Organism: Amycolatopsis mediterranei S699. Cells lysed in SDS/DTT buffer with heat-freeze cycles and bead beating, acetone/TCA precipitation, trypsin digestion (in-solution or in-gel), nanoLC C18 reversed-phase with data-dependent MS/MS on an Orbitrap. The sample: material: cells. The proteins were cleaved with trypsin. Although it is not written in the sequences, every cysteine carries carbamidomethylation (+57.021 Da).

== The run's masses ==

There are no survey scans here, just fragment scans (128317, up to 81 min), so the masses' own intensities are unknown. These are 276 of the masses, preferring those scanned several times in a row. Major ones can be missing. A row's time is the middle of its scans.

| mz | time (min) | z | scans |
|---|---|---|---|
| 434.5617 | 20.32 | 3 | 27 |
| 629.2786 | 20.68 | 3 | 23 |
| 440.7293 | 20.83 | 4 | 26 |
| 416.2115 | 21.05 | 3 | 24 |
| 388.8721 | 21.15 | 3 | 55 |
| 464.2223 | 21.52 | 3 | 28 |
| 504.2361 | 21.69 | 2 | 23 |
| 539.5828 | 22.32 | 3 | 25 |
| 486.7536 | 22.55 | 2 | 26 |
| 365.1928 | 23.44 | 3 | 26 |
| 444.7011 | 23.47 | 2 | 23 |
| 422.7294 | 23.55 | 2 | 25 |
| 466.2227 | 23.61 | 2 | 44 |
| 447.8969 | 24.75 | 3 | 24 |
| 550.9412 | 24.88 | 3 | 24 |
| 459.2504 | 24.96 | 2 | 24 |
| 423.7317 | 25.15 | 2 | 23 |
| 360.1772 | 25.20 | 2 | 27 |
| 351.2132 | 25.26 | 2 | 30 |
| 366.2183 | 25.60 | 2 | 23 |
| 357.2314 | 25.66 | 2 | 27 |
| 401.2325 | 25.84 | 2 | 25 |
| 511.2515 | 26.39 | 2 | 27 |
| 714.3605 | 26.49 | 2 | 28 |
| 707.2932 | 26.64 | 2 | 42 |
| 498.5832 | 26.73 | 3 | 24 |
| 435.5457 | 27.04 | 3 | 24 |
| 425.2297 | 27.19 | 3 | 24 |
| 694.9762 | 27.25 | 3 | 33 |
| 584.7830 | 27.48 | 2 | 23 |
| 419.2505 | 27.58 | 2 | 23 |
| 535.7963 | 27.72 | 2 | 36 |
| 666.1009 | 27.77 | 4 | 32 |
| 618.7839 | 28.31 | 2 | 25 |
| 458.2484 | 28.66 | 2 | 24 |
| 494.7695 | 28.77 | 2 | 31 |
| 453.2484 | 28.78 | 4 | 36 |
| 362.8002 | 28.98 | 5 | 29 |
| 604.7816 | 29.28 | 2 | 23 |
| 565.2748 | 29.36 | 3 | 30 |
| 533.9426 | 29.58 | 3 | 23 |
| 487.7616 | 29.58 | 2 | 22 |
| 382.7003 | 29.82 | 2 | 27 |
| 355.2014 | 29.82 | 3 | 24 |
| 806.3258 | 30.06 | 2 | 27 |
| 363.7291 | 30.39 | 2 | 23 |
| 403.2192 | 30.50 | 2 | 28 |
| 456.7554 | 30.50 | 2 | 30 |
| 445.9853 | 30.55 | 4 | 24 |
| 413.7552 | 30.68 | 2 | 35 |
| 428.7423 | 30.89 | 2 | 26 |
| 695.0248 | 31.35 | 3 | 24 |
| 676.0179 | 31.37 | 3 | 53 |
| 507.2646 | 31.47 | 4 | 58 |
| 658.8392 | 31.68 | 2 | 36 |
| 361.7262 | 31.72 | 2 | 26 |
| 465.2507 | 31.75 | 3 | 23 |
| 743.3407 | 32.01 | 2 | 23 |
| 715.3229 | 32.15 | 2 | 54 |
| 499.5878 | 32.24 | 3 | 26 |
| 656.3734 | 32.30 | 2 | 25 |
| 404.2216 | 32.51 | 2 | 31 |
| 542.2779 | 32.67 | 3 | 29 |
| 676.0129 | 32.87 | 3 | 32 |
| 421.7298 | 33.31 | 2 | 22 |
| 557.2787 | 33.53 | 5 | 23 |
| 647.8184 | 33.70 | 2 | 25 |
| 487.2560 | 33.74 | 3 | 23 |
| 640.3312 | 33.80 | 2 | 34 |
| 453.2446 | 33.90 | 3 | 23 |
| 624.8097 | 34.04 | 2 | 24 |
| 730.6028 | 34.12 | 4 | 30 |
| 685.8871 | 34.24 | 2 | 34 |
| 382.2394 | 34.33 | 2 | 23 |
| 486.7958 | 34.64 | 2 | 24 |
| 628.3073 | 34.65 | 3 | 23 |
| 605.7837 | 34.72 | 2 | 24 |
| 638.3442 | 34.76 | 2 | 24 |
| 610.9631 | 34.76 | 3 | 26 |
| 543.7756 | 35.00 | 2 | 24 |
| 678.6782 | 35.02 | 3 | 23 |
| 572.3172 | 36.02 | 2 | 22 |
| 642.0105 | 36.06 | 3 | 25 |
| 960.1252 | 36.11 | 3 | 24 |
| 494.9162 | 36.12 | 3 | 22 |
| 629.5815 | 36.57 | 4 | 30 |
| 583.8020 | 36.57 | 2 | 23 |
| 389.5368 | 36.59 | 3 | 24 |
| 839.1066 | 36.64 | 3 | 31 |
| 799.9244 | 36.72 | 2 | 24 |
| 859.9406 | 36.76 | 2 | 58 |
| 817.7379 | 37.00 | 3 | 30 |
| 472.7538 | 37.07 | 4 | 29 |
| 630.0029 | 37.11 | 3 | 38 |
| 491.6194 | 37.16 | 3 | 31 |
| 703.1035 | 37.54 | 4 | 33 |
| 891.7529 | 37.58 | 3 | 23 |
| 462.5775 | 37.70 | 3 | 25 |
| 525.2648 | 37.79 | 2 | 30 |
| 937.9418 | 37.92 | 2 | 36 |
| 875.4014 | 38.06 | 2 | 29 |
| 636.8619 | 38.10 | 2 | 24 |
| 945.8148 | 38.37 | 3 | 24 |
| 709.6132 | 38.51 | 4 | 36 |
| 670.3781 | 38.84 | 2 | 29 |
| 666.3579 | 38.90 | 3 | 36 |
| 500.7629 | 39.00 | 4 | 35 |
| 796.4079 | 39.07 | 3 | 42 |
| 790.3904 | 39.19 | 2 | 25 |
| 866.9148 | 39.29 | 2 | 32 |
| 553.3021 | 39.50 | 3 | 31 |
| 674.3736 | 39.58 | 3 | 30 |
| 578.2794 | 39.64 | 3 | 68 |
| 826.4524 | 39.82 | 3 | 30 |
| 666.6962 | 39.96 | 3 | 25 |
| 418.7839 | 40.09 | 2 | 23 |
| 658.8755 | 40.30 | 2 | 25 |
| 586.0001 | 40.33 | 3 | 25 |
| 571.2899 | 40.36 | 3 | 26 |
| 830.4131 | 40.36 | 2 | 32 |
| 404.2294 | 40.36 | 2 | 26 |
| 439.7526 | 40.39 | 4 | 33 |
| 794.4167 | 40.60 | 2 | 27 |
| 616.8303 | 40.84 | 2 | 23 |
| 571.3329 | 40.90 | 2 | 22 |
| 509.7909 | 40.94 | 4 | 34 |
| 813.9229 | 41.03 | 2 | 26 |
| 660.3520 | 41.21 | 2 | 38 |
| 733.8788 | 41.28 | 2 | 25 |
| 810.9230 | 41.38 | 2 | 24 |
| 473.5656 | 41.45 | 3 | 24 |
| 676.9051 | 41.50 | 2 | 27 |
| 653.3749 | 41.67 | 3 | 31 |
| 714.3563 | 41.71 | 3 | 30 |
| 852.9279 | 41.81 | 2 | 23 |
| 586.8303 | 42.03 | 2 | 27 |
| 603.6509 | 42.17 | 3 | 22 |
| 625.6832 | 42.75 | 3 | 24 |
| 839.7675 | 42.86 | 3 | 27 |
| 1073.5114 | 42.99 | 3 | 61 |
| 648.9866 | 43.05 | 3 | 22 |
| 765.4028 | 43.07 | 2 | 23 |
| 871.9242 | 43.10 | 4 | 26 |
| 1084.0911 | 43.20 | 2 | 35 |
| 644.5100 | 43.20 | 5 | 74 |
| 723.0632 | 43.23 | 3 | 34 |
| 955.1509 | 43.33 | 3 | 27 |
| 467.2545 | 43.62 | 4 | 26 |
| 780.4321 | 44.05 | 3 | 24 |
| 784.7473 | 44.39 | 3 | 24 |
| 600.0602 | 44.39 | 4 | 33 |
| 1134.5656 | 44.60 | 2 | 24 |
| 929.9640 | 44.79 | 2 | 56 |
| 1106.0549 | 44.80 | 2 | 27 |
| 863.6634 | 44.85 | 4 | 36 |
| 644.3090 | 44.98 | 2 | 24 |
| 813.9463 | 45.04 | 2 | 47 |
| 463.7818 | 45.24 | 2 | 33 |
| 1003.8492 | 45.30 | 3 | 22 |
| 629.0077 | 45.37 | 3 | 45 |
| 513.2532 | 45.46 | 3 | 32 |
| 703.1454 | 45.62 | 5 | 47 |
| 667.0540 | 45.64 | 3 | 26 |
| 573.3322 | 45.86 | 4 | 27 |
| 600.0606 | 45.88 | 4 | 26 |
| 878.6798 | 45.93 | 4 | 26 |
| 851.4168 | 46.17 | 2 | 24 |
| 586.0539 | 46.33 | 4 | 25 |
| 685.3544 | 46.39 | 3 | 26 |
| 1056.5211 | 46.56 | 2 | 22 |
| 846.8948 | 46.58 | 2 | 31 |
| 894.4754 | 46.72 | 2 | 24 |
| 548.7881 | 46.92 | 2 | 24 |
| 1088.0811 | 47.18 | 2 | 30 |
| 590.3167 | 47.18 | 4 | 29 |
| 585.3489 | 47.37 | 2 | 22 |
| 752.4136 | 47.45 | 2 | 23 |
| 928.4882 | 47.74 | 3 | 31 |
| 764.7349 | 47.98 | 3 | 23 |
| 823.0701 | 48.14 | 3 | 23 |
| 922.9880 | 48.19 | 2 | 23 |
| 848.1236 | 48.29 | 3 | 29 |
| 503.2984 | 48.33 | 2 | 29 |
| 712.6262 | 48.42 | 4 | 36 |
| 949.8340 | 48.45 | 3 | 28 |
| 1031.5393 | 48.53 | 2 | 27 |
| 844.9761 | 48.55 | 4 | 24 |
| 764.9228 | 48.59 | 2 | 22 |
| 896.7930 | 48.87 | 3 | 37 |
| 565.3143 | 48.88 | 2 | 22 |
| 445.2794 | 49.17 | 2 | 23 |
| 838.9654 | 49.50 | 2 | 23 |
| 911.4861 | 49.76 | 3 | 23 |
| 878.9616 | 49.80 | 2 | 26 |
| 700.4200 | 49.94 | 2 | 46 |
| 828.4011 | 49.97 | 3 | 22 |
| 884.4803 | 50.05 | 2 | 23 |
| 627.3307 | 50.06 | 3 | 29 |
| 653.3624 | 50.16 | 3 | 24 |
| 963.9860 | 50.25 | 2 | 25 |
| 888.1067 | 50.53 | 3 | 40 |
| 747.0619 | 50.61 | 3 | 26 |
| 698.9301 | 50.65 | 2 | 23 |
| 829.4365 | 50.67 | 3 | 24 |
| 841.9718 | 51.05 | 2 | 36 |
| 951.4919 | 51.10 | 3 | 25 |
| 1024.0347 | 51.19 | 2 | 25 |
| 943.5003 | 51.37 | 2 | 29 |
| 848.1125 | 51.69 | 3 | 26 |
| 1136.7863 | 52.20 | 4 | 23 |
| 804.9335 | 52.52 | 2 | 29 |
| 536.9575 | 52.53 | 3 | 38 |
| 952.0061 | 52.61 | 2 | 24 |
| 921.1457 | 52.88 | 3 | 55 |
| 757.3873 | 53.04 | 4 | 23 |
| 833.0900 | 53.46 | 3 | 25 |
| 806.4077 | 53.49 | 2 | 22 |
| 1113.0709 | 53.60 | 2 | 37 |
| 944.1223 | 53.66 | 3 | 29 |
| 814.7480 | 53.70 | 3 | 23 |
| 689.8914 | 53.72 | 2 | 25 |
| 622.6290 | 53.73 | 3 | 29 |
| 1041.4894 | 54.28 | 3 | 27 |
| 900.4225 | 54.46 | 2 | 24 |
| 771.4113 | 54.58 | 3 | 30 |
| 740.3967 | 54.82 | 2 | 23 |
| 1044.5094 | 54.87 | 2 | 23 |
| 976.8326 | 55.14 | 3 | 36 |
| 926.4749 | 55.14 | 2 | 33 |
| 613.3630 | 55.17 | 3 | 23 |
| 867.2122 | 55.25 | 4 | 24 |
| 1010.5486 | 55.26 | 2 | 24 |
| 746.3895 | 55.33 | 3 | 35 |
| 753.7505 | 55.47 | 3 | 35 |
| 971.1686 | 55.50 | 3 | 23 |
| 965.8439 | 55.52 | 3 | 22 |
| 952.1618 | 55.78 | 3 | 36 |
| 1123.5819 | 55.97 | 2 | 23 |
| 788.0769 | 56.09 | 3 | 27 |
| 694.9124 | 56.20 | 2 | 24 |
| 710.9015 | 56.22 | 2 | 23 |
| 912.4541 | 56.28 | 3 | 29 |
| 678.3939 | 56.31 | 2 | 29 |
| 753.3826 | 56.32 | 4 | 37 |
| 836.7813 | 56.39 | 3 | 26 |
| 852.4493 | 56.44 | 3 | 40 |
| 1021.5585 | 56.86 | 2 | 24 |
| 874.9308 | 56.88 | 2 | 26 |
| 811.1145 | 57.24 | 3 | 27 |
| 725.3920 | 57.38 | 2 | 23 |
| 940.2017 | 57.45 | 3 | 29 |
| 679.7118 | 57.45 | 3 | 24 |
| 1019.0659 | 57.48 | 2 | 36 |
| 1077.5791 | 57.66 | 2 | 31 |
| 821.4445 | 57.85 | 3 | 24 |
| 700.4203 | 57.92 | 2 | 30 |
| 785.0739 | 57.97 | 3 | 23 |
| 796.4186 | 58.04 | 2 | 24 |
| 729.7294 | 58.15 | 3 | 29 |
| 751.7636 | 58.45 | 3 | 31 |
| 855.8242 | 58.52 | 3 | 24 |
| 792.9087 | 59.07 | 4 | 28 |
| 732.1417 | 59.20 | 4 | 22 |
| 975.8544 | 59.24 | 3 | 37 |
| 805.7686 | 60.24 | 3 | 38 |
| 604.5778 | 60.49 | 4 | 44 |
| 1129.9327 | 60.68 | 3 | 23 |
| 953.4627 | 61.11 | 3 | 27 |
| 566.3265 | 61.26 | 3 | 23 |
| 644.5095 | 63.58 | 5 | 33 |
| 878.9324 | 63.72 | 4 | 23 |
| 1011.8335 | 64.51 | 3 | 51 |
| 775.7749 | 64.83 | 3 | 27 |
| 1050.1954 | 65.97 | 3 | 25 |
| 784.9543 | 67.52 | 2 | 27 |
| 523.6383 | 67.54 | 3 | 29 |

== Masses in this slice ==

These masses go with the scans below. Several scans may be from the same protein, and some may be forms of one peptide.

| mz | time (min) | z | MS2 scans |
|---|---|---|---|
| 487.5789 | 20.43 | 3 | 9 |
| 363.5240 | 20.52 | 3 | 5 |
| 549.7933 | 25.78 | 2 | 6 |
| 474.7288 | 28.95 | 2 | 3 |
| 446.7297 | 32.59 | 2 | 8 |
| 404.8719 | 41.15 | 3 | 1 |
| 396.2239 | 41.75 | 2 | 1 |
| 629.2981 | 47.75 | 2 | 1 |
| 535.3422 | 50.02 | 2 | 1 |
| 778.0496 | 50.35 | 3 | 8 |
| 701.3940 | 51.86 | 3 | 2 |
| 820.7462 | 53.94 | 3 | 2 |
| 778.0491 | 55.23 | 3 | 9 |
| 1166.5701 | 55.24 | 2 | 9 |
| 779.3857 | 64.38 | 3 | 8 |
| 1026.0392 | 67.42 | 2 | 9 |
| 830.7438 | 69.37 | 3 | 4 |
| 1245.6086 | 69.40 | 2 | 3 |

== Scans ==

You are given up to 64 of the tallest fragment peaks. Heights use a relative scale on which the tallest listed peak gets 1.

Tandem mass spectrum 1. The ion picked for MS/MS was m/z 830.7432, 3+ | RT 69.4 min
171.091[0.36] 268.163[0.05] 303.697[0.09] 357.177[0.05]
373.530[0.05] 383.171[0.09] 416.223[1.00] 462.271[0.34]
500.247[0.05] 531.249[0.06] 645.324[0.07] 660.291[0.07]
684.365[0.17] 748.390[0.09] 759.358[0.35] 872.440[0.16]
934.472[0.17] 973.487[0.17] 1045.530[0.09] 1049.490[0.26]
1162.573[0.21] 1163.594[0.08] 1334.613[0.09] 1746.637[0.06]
Peptide call: LTFGGEDLGWEGALATIVEDPGSR
How sure: 90%
Alternatives: -
From: Gamma-glutamylcyclotransferase (RAM_04685, A0A9R0U6B2)
Explained peaks:
416.223 y4
759.358 y7
973.487 y9
872.440 y8
660.291 y6
531.249 y5

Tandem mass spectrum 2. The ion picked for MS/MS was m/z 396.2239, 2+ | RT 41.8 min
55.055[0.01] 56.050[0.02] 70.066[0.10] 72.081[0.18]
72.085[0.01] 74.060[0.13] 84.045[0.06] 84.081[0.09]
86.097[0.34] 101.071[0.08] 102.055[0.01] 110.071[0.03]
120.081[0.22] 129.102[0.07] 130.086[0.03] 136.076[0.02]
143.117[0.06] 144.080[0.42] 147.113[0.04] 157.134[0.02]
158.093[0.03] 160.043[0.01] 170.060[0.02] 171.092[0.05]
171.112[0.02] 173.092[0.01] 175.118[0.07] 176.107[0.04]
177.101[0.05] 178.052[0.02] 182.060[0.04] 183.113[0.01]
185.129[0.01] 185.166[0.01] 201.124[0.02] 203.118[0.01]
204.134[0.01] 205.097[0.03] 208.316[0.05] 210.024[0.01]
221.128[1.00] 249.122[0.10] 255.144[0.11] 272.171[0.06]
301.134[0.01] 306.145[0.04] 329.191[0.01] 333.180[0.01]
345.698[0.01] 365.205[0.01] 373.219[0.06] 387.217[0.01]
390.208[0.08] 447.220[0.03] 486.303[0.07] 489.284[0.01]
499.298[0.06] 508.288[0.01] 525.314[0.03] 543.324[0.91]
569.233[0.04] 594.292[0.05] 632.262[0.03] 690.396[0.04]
Peptide call: TFGLTPR
How sure: 99%
Alternatives: -
From: Acetyl-CoA C-acetyltransferase (RAM_40565, A0A9R0P5D6)
Explained peaks:
221.128 a2
543.324 y5
86.097 immonium L/I
120.081 immonium F
74.060 a1
255.144 y2-NH3
249.122 b2
70.066 immonium P
486.303 y4
175.118 y1
373.219 y3
143.117 internal GL-CO
272.171 y2
177.101 internal FG-CO
690.396 y6
306.145 b3
525.314 y5-H2O
205.097 internal FG
158.093 y1-NH3
171.112 internal GL
387.217 prec-H2O++
345.698 y6++

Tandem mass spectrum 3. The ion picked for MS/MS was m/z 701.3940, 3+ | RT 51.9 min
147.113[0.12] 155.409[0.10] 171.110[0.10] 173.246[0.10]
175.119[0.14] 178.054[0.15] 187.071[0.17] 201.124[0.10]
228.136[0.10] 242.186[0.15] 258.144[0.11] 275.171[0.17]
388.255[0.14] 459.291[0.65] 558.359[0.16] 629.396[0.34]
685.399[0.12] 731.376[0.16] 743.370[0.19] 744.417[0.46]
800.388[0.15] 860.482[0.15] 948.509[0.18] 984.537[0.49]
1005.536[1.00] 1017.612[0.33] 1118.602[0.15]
Peptide call: LKPAFAGIGELGGFDAVALQK
How sure: 99%
Alternatives: -
From: Acetyl-CoA C-acetyltransferase (RAM_40565, A0A9R0P5D6)
Explained peaks:
1005.536 y10
459.291 y4
984.537 b10
744.417 y7
629.396 y6
948.509 y9
187.071 internal GE
275.171 y2
558.359 y5
1118.602 y11
242.186 b2
388.255 y3
685.399 b7
147.113 y1
258.144 y2-NH3
171.110 internal GI

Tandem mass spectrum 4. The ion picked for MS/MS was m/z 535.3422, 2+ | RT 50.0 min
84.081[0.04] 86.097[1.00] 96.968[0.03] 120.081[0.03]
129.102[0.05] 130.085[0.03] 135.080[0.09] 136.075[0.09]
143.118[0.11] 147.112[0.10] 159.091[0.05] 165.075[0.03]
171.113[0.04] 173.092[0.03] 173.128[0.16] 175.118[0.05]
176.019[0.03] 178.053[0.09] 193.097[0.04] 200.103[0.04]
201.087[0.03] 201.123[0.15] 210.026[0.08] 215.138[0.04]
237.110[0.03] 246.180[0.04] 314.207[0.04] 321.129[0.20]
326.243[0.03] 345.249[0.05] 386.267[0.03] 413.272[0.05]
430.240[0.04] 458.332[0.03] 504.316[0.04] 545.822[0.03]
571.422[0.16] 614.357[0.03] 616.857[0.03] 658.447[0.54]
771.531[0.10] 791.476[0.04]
Peptide call: unassigned

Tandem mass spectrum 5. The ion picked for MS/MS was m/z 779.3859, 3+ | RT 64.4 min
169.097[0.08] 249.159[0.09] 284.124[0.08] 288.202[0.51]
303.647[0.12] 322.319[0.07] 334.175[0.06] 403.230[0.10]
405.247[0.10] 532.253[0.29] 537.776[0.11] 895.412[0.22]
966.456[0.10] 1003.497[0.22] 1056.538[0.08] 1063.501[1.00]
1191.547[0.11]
Peptide call: YLGVLADAAEAAGAPADYVDDLR
How sure: 90%
Alternatives: -
From: Gamma-glutamylcyclotransferase (RAM_04685, A0A9R0U6B2)
Explained peaks:
1063.501 y9
288.202 y2
532.253 y9++
1003.497 b10
895.412 y7
1191.547 y11
966.456 y8
403.230 y3
249.159 a2
169.097 internal AP
284.124 internal PAD
1056.538 b11-H2O
334.175 b3

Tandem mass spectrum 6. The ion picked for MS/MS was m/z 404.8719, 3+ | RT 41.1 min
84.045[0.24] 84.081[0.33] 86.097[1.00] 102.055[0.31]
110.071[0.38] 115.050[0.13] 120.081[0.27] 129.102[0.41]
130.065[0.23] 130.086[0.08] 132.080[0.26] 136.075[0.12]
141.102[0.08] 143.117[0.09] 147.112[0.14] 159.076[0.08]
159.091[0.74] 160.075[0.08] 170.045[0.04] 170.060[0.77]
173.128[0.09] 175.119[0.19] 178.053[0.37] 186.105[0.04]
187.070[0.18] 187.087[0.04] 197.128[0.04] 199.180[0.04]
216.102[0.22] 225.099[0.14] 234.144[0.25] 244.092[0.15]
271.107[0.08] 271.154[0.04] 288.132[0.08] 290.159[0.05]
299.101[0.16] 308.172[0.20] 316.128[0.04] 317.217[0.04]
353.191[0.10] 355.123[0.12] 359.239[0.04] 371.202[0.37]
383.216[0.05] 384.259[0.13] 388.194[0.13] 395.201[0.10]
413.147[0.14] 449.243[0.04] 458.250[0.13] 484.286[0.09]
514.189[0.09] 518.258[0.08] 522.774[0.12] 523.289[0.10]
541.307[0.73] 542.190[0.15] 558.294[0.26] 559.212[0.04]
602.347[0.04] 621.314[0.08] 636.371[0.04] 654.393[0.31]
Peptide call: WEGGELGIHSK
How sure: 99%
Alternatives: -
From: Gamma-glutamylcyclotransferase (RAM_04685, A0A9R0U6B2)
Explained peaks:
86.097 immonium L/I
159.091 immonium W
541.307 y5
129.102 y1-H2O
110.071 immonium H
371.202 y3
84.081 immonium K-NH3
102.055 immonium E
654.393 y6
234.144 y2
84.045 immonium E-H2O
308.172 internal GIH
244.092 internal EGG
147.112 y1
353.191 y3-H2O
395.201 internal GIHS
484.286 y4
130.086 y1-NH3
288.132 a2
383.216 y7-H2O++
559.212 b5
271.154 y5++
186.105 y3++
449.243 y9++
316.128 b2

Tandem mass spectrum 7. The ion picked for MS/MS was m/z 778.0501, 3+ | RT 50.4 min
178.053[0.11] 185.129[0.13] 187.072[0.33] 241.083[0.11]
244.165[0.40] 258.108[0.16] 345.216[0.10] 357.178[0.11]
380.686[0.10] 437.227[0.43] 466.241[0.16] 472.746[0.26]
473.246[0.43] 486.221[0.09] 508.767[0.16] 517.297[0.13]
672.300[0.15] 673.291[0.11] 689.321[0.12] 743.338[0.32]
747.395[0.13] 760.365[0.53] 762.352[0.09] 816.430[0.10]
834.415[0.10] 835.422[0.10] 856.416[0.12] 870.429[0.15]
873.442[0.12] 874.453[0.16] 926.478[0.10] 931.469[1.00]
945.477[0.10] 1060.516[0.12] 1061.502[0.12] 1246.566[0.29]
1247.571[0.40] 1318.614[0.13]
Peptide call: QDLFNAALAAAGEEPSTEATTPK
How sure: 99%
Alternatives: -
From: Small ribosomal subunit protein bS16 (rpsP, A0A9R0NTQ6)
Explained peaks:
931.469 y9
760.365 b7
1247.571 y12 isotope
244.165 y2
187.072 internal GE
743.338 b7-NH3
1246.566 y12
466.241 y9++
258.108 internal AGE
672.300 b6-NH3
517.297 y5
185.129 internal AL
747.395 y7
856.416 b8-NH3
873.442 b8
689.321 b6
1060.516 y10
357.178 b3
345.216 y3
926.478 b9-H2O
835.422 y8 isotope
834.415 y8
486.221 internal PSTEA

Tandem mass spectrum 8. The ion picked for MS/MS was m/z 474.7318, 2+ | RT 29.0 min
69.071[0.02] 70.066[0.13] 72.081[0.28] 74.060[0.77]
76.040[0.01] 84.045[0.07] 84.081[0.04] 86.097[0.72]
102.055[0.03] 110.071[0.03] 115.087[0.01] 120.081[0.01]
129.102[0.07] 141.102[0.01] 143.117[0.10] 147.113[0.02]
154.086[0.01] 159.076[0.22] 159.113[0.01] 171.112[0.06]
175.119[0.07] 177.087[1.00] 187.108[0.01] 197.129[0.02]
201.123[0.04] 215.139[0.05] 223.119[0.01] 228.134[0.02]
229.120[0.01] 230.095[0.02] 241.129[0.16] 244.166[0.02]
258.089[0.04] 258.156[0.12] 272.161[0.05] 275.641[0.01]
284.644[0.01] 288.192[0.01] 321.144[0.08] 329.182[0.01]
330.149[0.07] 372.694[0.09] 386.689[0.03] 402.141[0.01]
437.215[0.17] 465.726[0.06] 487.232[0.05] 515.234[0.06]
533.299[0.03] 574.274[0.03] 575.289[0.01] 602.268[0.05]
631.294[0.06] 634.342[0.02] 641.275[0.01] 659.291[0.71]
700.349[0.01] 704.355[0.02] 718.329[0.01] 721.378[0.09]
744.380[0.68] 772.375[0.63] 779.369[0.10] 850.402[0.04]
Peptide call: TRPCSGITG
How sure: 99%
Alternatives: -
From: Gamma-glutamylcyclotransferase (RAM_04685, A0A9R0U6B2)
Explained peaks:
177.087 y2
74.060 a1
86.097 immonium L/I
659.291 b6
744.380 a7
772.375 b7
159.076 y2-H2O
437.215 b8++
241.129 b2-NH3
70.066 immonium P
258.156 b2
143.117 internal GI-CO
321.144 b6-H2O++
330.149 b6++
171.112 internal GI
631.294 a6
465.726 prec-H2O++
515.234 b4
215.139 internal IT
602.268 b5
272.161 y3-H2O
258.089 internal PC
574.274 a5
386.689 b7++
197.129 internal IT-H2O
230.095 internal PC-CO
402.141 internal PCSG
329.182 y4-H2O
76.040 y1
641.275 b6-H2O

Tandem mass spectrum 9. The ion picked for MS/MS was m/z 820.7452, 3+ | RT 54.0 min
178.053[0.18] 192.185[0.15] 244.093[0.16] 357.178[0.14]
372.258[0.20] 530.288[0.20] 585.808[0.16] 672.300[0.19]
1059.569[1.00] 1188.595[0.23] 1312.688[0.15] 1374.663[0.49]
Against scan 7, the neutral mass is about 128.09 Da heavier. Recurring here: scan 7's b3. Shifted by that mass, divided by the ion's charge: scan 7's y2 to 372.258 (y3 here), y9 to 1059.569 (y10 here), y9++ to 530.288 (y10++ here), y10 to 1188.595 (y11 here), y12 to 1374.663 (y13 here).
Peptide call: QDLFNAALAAAGEEPSTEATTPKK
How sure: 90%
Alternatives: -
From: Small ribosomal subunit protein bS16 (rpsP, A0A9R0NTQ6)
Explained peaks:
1059.569 y10
1374.663 y13
1188.595 y11
372.258 y3
530.288 y10++
672.300 b6-NH3
585.808 y11-H2O++
244.093 b2
357.178 b3

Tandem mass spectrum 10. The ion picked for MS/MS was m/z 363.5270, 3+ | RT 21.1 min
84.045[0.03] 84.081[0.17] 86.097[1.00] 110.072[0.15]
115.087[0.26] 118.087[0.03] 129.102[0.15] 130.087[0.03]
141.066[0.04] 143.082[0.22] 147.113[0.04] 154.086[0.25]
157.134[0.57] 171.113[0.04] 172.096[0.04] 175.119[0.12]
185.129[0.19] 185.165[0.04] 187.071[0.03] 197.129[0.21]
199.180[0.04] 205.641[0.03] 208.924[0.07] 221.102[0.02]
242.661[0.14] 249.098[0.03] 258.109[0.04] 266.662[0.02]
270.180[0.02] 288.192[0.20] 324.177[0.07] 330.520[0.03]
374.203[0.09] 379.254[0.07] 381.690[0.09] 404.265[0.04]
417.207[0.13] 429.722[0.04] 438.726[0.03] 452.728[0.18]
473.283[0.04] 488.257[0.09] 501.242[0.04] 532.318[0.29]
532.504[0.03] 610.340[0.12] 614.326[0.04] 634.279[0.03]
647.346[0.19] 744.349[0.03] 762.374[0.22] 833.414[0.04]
Peptide call: ALAADDGATRK
How sure: 99%
Alternatives: -
From: Probable dual-specificity RNA methyltransferase RlmN (rlmN, A0A9R0NTS7)
Explained peaks:
86.097 immonium L/I
157.134 a2
532.318 y5
115.087 internal AA-CO
762.374 y7
143.082 internal AA
185.129 b2
647.346 y6
452.728 y9++
84.081 immonium K-NH3
129.102 y1-H2O
417.207 y8++
381.690 y7++
324.177 y6++
833.414 y8
404.265 y3
258.109 internal AAD
147.113 y1
130.087 y1-NH3
187.071 internal AD
266.662 y5++

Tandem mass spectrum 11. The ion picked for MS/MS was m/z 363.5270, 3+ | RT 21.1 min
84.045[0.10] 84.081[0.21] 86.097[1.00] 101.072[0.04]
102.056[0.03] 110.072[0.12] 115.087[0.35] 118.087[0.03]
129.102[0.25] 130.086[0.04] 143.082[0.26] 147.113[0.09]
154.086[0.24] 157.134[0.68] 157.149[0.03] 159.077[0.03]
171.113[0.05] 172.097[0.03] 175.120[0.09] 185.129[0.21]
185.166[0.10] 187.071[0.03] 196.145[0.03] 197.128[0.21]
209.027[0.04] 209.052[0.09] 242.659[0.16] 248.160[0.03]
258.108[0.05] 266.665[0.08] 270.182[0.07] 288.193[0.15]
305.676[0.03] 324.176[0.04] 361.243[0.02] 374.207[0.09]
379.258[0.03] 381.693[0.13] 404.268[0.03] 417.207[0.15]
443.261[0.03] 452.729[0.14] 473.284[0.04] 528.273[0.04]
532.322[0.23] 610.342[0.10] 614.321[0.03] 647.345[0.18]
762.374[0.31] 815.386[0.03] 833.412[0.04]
The same precursor as scan 10 and at about the same time. Shared peaks include that scan's y5++, y6, y6++, y7, y7++, y8, y8++ and y9++.
Peptide call: ALAADDGATRK
How sure: 99%
Alternatives: -
From: Probable dual-specificity RNA methyltransferase RlmN (rlmN, A0A9R0NTS7)
Explained peaks:
86.097 immonium L/I
157.134 a2
115.087 internal AA-CO
762.374 y7
143.082 internal AA
129.102 y1-H2O
532.322 y5
84.081 immonium K-NH3
185.129 b2
647.345 y6
417.207 y8++
452.729 y9++
381.693 y7++
147.113 y1
266.665 y5++
258.108 internal AAD
130.086 y1-NH3
833.412 y8
324.176 y6++
404.268 y3
159.077 internal AD-CO
187.071 internal AD
815.386 y8-H2O

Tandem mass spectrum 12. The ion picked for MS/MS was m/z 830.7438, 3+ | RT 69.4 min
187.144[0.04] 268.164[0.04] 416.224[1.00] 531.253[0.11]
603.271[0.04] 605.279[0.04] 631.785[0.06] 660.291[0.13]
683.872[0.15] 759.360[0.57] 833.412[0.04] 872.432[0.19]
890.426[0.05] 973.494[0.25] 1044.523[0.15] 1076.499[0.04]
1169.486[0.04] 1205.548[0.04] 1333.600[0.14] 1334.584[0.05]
Same precursor as scan 1 and at about the same time. Recurring here: that scan's y4, y5, y6, y7, y8 and y9.
Peptide call: LTFGGEDLGWEGALATIVEDPGSR
How sure: 99%
Alternatives: -
From: Gamma-glutamylcyclotransferase (RAM_04685, A0A9R0U6B2)
Explained peaks:
416.224 y4
759.360 y7
973.494 y9
872.432 y8
1044.523 y10
1333.600 b13
660.291 y6
531.253 y5
890.426 b9
1076.499 b10
1205.548 b11
833.412 b8
187.144 a2

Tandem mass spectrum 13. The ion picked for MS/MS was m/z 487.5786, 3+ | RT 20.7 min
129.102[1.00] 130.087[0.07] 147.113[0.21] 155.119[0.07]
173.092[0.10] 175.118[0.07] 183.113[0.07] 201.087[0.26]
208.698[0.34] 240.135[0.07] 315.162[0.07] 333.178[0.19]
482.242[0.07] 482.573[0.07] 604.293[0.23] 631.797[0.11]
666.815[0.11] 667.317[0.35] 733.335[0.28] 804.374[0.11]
Peptide call: KAEAEKAEAAEGEK
How sure: 90%
Alternatives: -
From: Small ribosomal subunit protein bS16 (rpsP, A0A9R0NTQ6)
Explained peaks:
129.102 y1-H2O
733.335 y7
604.293 y6
147.113 y1
333.178 y3
804.374 y8
666.815 y13++
130.087 y1-NH3
183.113 b2-NH3
315.162 y3-H2O

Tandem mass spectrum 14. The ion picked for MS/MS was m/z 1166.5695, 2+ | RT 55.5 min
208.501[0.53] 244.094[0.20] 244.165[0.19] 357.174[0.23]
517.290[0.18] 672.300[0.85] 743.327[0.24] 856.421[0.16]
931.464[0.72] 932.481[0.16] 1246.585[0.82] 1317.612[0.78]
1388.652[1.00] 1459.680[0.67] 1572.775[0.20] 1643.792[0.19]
Same neutral mass as scan 7, in a different charge state, but 5 min later. Shared peaks include that scan's b3, y2, y5, y9 and y12.
Peptide call: QDLFNAALAAAGEEPSTEATTPK
How sure: 99%
Alternatives: -
From: Small ribosomal subunit protein bS16 (rpsP, A0A9R0NTQ6)
Explained peaks:
1388.652 y14
672.300 b6-NH3
1246.585 y12
1317.612 y13
931.464 y9
1459.680 y15
743.327 b7-NH3
357.174 b3
1572.775 y16
244.094 b2
244.165 y2
1643.792 y17
517.290 y5
856.421 b8-NH3

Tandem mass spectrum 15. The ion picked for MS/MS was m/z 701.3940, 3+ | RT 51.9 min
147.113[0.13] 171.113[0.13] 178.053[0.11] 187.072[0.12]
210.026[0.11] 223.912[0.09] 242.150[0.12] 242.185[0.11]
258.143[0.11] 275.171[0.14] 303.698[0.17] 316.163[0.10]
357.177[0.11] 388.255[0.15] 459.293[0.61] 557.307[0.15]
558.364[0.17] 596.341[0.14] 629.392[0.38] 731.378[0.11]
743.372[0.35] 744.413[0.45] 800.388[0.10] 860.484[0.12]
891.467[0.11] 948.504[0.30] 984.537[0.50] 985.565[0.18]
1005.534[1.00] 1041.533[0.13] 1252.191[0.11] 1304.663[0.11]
The same precursor as scan 3 and at about the same time. The peaks in common include scan 3's y2, y3, y4, y5, y6, y7, y9 and y10.
Peptide call: LKPAFAGIGELGGFDAVALQK
How sure: 99%
Alternatives: -
From: Acetyl-CoA C-acetyltransferase (RAM_40565, A0A9R0P5D6)
Explained peaks:
1005.534 y10
459.293 y4
984.537 b10
744.413 y7
629.392 y6
948.504 y9
558.364 y5
388.255 y3
557.307 internal PAFAGI
275.171 y2
147.113 y1
171.113 internal GI
242.150 internal LQ
187.072 internal GE
242.185 b2
1304.663 y13
357.177 internal GIGE
258.143 y2-NH3
316.163 internal PAF

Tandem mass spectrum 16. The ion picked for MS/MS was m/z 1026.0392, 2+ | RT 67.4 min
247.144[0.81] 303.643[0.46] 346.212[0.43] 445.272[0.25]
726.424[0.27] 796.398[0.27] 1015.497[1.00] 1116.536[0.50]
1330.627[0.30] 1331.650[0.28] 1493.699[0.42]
Peptide call: VFVVLYDVTPLDETGLDR
How sure: 90%
Alternatives: -
From: Gamma-glutamylcyclotransferase (RAM_04685, A0A9R0U6B2)
Explained peaks:
1015.497 y9
247.144 b2
1116.536 y10
346.212 b3
1493.699 y13
1330.627 y12
445.272 b4

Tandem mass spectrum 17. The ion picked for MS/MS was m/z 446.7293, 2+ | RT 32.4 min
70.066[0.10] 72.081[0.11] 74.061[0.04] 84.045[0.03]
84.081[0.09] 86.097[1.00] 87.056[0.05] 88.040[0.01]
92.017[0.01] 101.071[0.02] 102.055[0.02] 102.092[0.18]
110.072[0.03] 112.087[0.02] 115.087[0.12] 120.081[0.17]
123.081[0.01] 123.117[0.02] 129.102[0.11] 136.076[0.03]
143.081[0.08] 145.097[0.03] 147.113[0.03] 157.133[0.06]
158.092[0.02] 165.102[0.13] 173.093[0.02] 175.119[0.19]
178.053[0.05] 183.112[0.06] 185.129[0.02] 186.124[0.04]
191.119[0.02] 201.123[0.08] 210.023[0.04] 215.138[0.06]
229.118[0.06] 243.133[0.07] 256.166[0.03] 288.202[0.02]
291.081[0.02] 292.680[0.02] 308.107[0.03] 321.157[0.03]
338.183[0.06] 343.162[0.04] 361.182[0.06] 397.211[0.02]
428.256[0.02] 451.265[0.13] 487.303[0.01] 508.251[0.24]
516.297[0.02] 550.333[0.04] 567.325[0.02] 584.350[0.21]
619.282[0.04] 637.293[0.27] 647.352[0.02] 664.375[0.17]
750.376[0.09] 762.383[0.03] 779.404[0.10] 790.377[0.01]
Peptide call: AAIEFGER
How sure: 99%
Alternatives: -
From: L-threonine dehydratase catabolic TdcB (RAM_41620, A0A9R0P603)
Explained peaks:
86.097 immonium L/I
637.293 y5
508.251 y4
175.119 y1
120.081 immonium F
115.087 a2
750.376 y6
143.081 b2
243.133 internal IE
215.138 internal IE-CO
157.133 internal AI-CO
361.182 y3
619.282 y5-H2O
84.045 immonium E-H2O
256.166 b3
185.129 internal AI
102.055 immonium E
158.092 y1-NH3
112.087 immonium R-NH3
Probable second peptide in the scan: LDNVIYR, 2+, precursor 446.75. Ions: b2 229.118, y2 338.183, b3 343.162, y3 451.265, y4 550.333, y5 664.375, y6 779.404

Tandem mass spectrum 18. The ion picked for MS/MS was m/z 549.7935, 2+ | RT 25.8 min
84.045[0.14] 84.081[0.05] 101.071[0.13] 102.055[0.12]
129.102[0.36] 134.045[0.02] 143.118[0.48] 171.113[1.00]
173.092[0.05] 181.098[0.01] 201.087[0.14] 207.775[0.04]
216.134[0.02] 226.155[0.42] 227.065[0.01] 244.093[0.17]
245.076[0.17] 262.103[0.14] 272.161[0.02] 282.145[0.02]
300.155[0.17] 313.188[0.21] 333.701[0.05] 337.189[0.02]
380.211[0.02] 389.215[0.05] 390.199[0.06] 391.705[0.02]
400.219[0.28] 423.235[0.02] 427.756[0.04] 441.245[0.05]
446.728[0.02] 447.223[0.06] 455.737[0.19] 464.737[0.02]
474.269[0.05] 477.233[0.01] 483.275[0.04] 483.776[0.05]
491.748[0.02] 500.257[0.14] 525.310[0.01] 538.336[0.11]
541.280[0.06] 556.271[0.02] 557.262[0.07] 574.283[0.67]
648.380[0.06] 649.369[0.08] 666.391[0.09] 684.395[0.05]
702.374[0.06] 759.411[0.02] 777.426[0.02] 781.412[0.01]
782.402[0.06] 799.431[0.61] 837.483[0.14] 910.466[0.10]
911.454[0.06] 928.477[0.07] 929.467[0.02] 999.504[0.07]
Peptide call: VAEPKPSKQD
How sure: 99%
Alternatives: -
From: Small ribosomal subunit protein bS16 (rpsP, A0A9R0NTQ6)
Explained peaks:
171.113 b2
574.283 y5
799.431 y7
143.118 a2
226.155 internal PK
400.219 y7++
313.188 internal KPS
455.737 y8-H2O++
245.076 y2-NH3
244.093 y2-H2O
300.155 b3
84.045 immonium E-H2O
201.087 internal AE
500.257 y9++
837.483 b8
262.103 y2
101.071 immonium Q
102.055 immonium E
538.336 internal PKPSK
910.466 y8-H2O
666.391 internal PKPSKQ
557.262 y5-NH3
928.477 y8
999.504 y9
541.280 prec-NH3++
390.199 y3
782.402 y7-NH3
702.374 y6
911.454 y8-NH3
441.245 internal PSKQ
474.269 b9-H2O++
483.776 b9++ isotope
84.081 immonium K-NH3
173.092 internal AE-CO
483.275 b9++
391.705 y7-NH3++
556.271 y5-H2O
272.161 a3
134.045 y1
464.737 y8++
491.748 y9-NH3++
282.145 b3-H2O
216.134 internal SK
781.412 y7-H2O
477.233 y4

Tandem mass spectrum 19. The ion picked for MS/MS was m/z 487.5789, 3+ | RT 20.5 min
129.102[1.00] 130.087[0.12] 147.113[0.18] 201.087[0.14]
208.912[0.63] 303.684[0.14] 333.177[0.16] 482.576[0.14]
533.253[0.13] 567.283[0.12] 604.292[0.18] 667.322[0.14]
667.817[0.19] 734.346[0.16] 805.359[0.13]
Same precursor as scan 13 and at about the same time. Shared peaks include scan 13's y1, y3 and y6.
Peptide call: KAEAEKAEAAEGEK
How sure: 90%
Alternatives: -
From: Small ribosomal subunit protein bS16 (rpsP, A0A9R0NTQ6)
Explained peaks:
129.102 y1-H2O
604.292 y6
147.113 y1
333.177 y3
533.253 y5
130.087 y1-NH3

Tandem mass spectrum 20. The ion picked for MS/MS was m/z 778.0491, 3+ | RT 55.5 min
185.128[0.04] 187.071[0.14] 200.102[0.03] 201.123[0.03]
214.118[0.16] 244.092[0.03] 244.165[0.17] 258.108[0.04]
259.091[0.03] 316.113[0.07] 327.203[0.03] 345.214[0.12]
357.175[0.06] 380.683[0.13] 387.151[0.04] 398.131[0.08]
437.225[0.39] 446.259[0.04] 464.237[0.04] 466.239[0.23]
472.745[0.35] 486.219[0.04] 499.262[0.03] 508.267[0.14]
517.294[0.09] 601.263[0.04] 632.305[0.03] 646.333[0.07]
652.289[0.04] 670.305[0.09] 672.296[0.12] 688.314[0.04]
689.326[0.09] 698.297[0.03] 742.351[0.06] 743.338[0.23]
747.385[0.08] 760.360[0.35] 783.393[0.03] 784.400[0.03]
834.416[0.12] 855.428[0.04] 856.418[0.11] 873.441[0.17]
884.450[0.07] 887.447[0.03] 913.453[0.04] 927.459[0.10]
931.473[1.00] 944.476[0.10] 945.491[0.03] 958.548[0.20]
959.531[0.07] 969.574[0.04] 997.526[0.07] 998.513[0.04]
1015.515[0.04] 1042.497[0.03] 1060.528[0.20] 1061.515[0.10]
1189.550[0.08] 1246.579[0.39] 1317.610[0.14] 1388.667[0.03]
The same neutral mass as scan 14, in a different charge state and at about the same time. Shared peaks include scan 14's b2, b3, y2, y5, y9, y12 and y13.
Peptide call: QDLFNAALAAAGEEPSTEATTPK
How sure: 99%
Alternatives: -
From: Small ribosomal subunit protein bS16 (rpsP, A0A9R0NTQ6)
Explained peaks:
931.473 y9
1246.579 y12
760.360 b7
466.239 y9++
743.338 b7-NH3
244.165 y2
873.441 b8
214.118 internal AAA
1317.610 y13
187.071 internal GE
672.296 b6-NH3
345.214 y3
834.416 y8
856.418 b8-NH3
944.476 b9
927.459 b9-NH3
517.294 y5
689.326 b6
747.385 y7
1189.550 y11
646.333 y6
316.113 internal GEE
742.351 b7-H2O
357.175 b3
913.453 y9-H2O
258.108 internal AGE
486.219 internal PSTEA
855.428 b8-H2O
185.128 internal AL
387.151 internal AGEE
1015.515 b10
601.263 b5-NH3
446.259 y4
327.203 y3-H2O
200.102 internal AAG
259.091 internal EE
244.092 b2
1042.497 y10-H2O

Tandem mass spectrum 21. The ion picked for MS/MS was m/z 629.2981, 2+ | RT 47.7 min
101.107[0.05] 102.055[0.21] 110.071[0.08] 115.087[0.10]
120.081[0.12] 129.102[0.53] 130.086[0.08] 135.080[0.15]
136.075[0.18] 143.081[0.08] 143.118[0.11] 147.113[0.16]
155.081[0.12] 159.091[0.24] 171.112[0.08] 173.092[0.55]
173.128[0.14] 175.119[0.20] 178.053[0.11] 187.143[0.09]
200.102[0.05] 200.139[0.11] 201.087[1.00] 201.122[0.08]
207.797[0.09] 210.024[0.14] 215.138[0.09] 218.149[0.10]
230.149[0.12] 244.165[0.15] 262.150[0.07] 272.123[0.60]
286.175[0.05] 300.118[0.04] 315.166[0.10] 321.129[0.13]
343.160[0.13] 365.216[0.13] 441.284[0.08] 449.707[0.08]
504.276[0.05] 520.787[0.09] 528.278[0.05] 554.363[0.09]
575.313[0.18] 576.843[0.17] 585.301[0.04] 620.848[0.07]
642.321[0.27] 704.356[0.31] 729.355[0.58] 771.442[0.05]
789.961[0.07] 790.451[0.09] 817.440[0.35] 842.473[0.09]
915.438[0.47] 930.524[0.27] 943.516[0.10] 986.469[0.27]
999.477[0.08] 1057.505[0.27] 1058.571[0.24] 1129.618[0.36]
Peptide call: AEAAWSGGYFAK
How sure: 99%
Alternatives: -
From: Acetyl-CoA C-acetyltransferase (RAM_40565, A0A9R0P5D6)
Explained peaks:
201.087 b2
272.123 b3
729.355 y7
173.092 a2
129.102 y1-H2O
915.438 y8
642.321 y6
1057.505 y10
986.469 y9
159.091 immonium W
102.055 immonium E
136.075 immonium Y
147.113 y1
365.216 y3
343.160 b4
120.081 immonium F
200.139 y2-H2O
115.087 internal AA-CO
315.166 a4
218.149 y2
130.086 y1-NH3
143.081 internal AA
201.122 y2-NH3
449.707 y8-NH3++
528.278 y4
101.107 immonium K
585.301 y5

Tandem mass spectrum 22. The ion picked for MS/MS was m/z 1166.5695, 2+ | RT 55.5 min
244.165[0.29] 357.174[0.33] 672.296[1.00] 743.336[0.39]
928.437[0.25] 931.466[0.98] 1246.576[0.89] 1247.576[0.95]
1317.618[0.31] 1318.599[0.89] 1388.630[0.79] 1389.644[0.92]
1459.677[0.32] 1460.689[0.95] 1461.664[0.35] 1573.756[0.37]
Same precursor as scan 14 and at about the same time. Shared peaks include scan 14's b3, y2, y9, y12, y13, y14 and y15.
Peptide call: QDLFNAALAAAGEEPSTEATTPK
How sure: 90%
Alternatives: -
From: Small ribosomal subunit protein bS16 (rpsP, A0A9R0NTQ6)
Explained peaks:
672.296 b6-NH3
931.466 y9
1247.576 y12 isotope
1389.644 y14 isotope
1246.576 y12
1388.630 y14
743.336 b7-NH3
357.174 b3
1459.677 y15
1317.618 y13
244.165 y2

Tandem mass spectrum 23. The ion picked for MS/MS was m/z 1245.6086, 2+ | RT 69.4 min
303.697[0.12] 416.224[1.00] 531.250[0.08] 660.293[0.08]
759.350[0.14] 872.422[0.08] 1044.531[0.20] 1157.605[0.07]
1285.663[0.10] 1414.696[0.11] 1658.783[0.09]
Same neutral mass as scan 1, in a different charge state and at about the same time. Recurring here: scan 1's y4, y5, y6 and y7.
Peptide call: LTFGGEDLGWEGALATIVEDPGSR
How sure: 90%
Alternatives: -
From: Gamma-glutamylcyclotransferase (RAM_04685, A0A9R0U6B2)
Explained peaks:
416.224 y4
1044.531 y10
759.350 y7
1414.696 y14
1285.663 y13
531.250 y5
660.293 y6
872.422 b9-H2O
1157.605 y11

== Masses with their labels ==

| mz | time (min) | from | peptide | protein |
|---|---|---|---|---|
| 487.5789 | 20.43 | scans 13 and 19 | KAEAEKAEAAEGEK | rpsP |
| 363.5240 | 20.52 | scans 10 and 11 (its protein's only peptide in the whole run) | ALAADDGATRK | rlmN (rests on one peptide) |
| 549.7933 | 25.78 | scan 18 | VAEPKPSKQD | rpsP |
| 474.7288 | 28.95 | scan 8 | TRPCSGITG | Gamma-glutamylcyclotransferase (A0A9R0U6B2) |
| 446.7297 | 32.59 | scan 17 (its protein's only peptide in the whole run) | AAIEFGER | L-threonine dehydratase catabolic TdcB (A0A9R0P603) (rests on one peptide) |
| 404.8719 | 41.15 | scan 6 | WEGGELGIHSK | Gamma-glutamylcyclotransferase (A0A9R0U6B2) |
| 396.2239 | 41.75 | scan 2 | TFGLTPR | Acetyl-CoA C-acetyltransferase (A0A9R0P5D6) |
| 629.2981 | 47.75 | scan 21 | AEAAWSGGYFAK | Acetyl-CoA C-acetyltransferase (A0A9R0P5D6) |
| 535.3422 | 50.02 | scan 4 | no label | - |
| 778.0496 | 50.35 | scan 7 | QDLFNAALAAAGEEPSTEATTPK | rpsP |
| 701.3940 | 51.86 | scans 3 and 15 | LKPAFAGIGELGGFDAVALQK | Acetyl-CoA C-acetyltransferase (A0A9R0P5D6) |
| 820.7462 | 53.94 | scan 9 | QDLFNAALAAAGEEPSTEATTPKK | rpsP |
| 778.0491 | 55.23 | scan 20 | QDLFNAALAAAGEEPSTEATTPK | rpsP |
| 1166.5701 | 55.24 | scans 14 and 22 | QDLFNAALAAAGEEPSTEATTPK | rpsP |
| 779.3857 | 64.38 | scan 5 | YLGVLADAAEAAGAPADYVDDLR | Gamma-glutamylcyclotransferase (A0A9R0U6B2) |
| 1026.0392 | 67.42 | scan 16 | VFVVLYDVTPLDETGLDR | Gamma-glutamylcyclotransferase (A0A9R0U6B2) |
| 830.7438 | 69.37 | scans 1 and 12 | LTFGGEDLGWEGALATIVEDPGSR | Gamma-glutamylcyclotransferase (A0A9R0U6B2) |
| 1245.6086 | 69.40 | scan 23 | LTFGGEDLGWEGALATIVEDPGSR | Gamma-glutamylcyclotransferase (A0A9R0U6B2) |

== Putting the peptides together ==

- Scans 1, 5, 6, 8, 12, 16 and 23: 5 peptides of Gamma-glutamylcyclotransferase (RAM_04685, A0A9R0U6B2). These scans cover residues 26-78 and 109-140 of its 140 residues.
- Scans 2, 3, 15 and 21: 3 peptides of Acetyl-CoA C-acetyltransferase (RAM_40565, A0A9R0P5D6). These scans cover residues 178-189, 221-241 and 277-283 of its 403 residues.
- Scans 7, 9, 13, 14, 18, 19, 20 and 22: 4 peptides of Small ribosomal subunit protein bS16 (rpsP, A0A9R0NTQ6). These scans cover residues 95-126 and 132-145 of its 147 residues.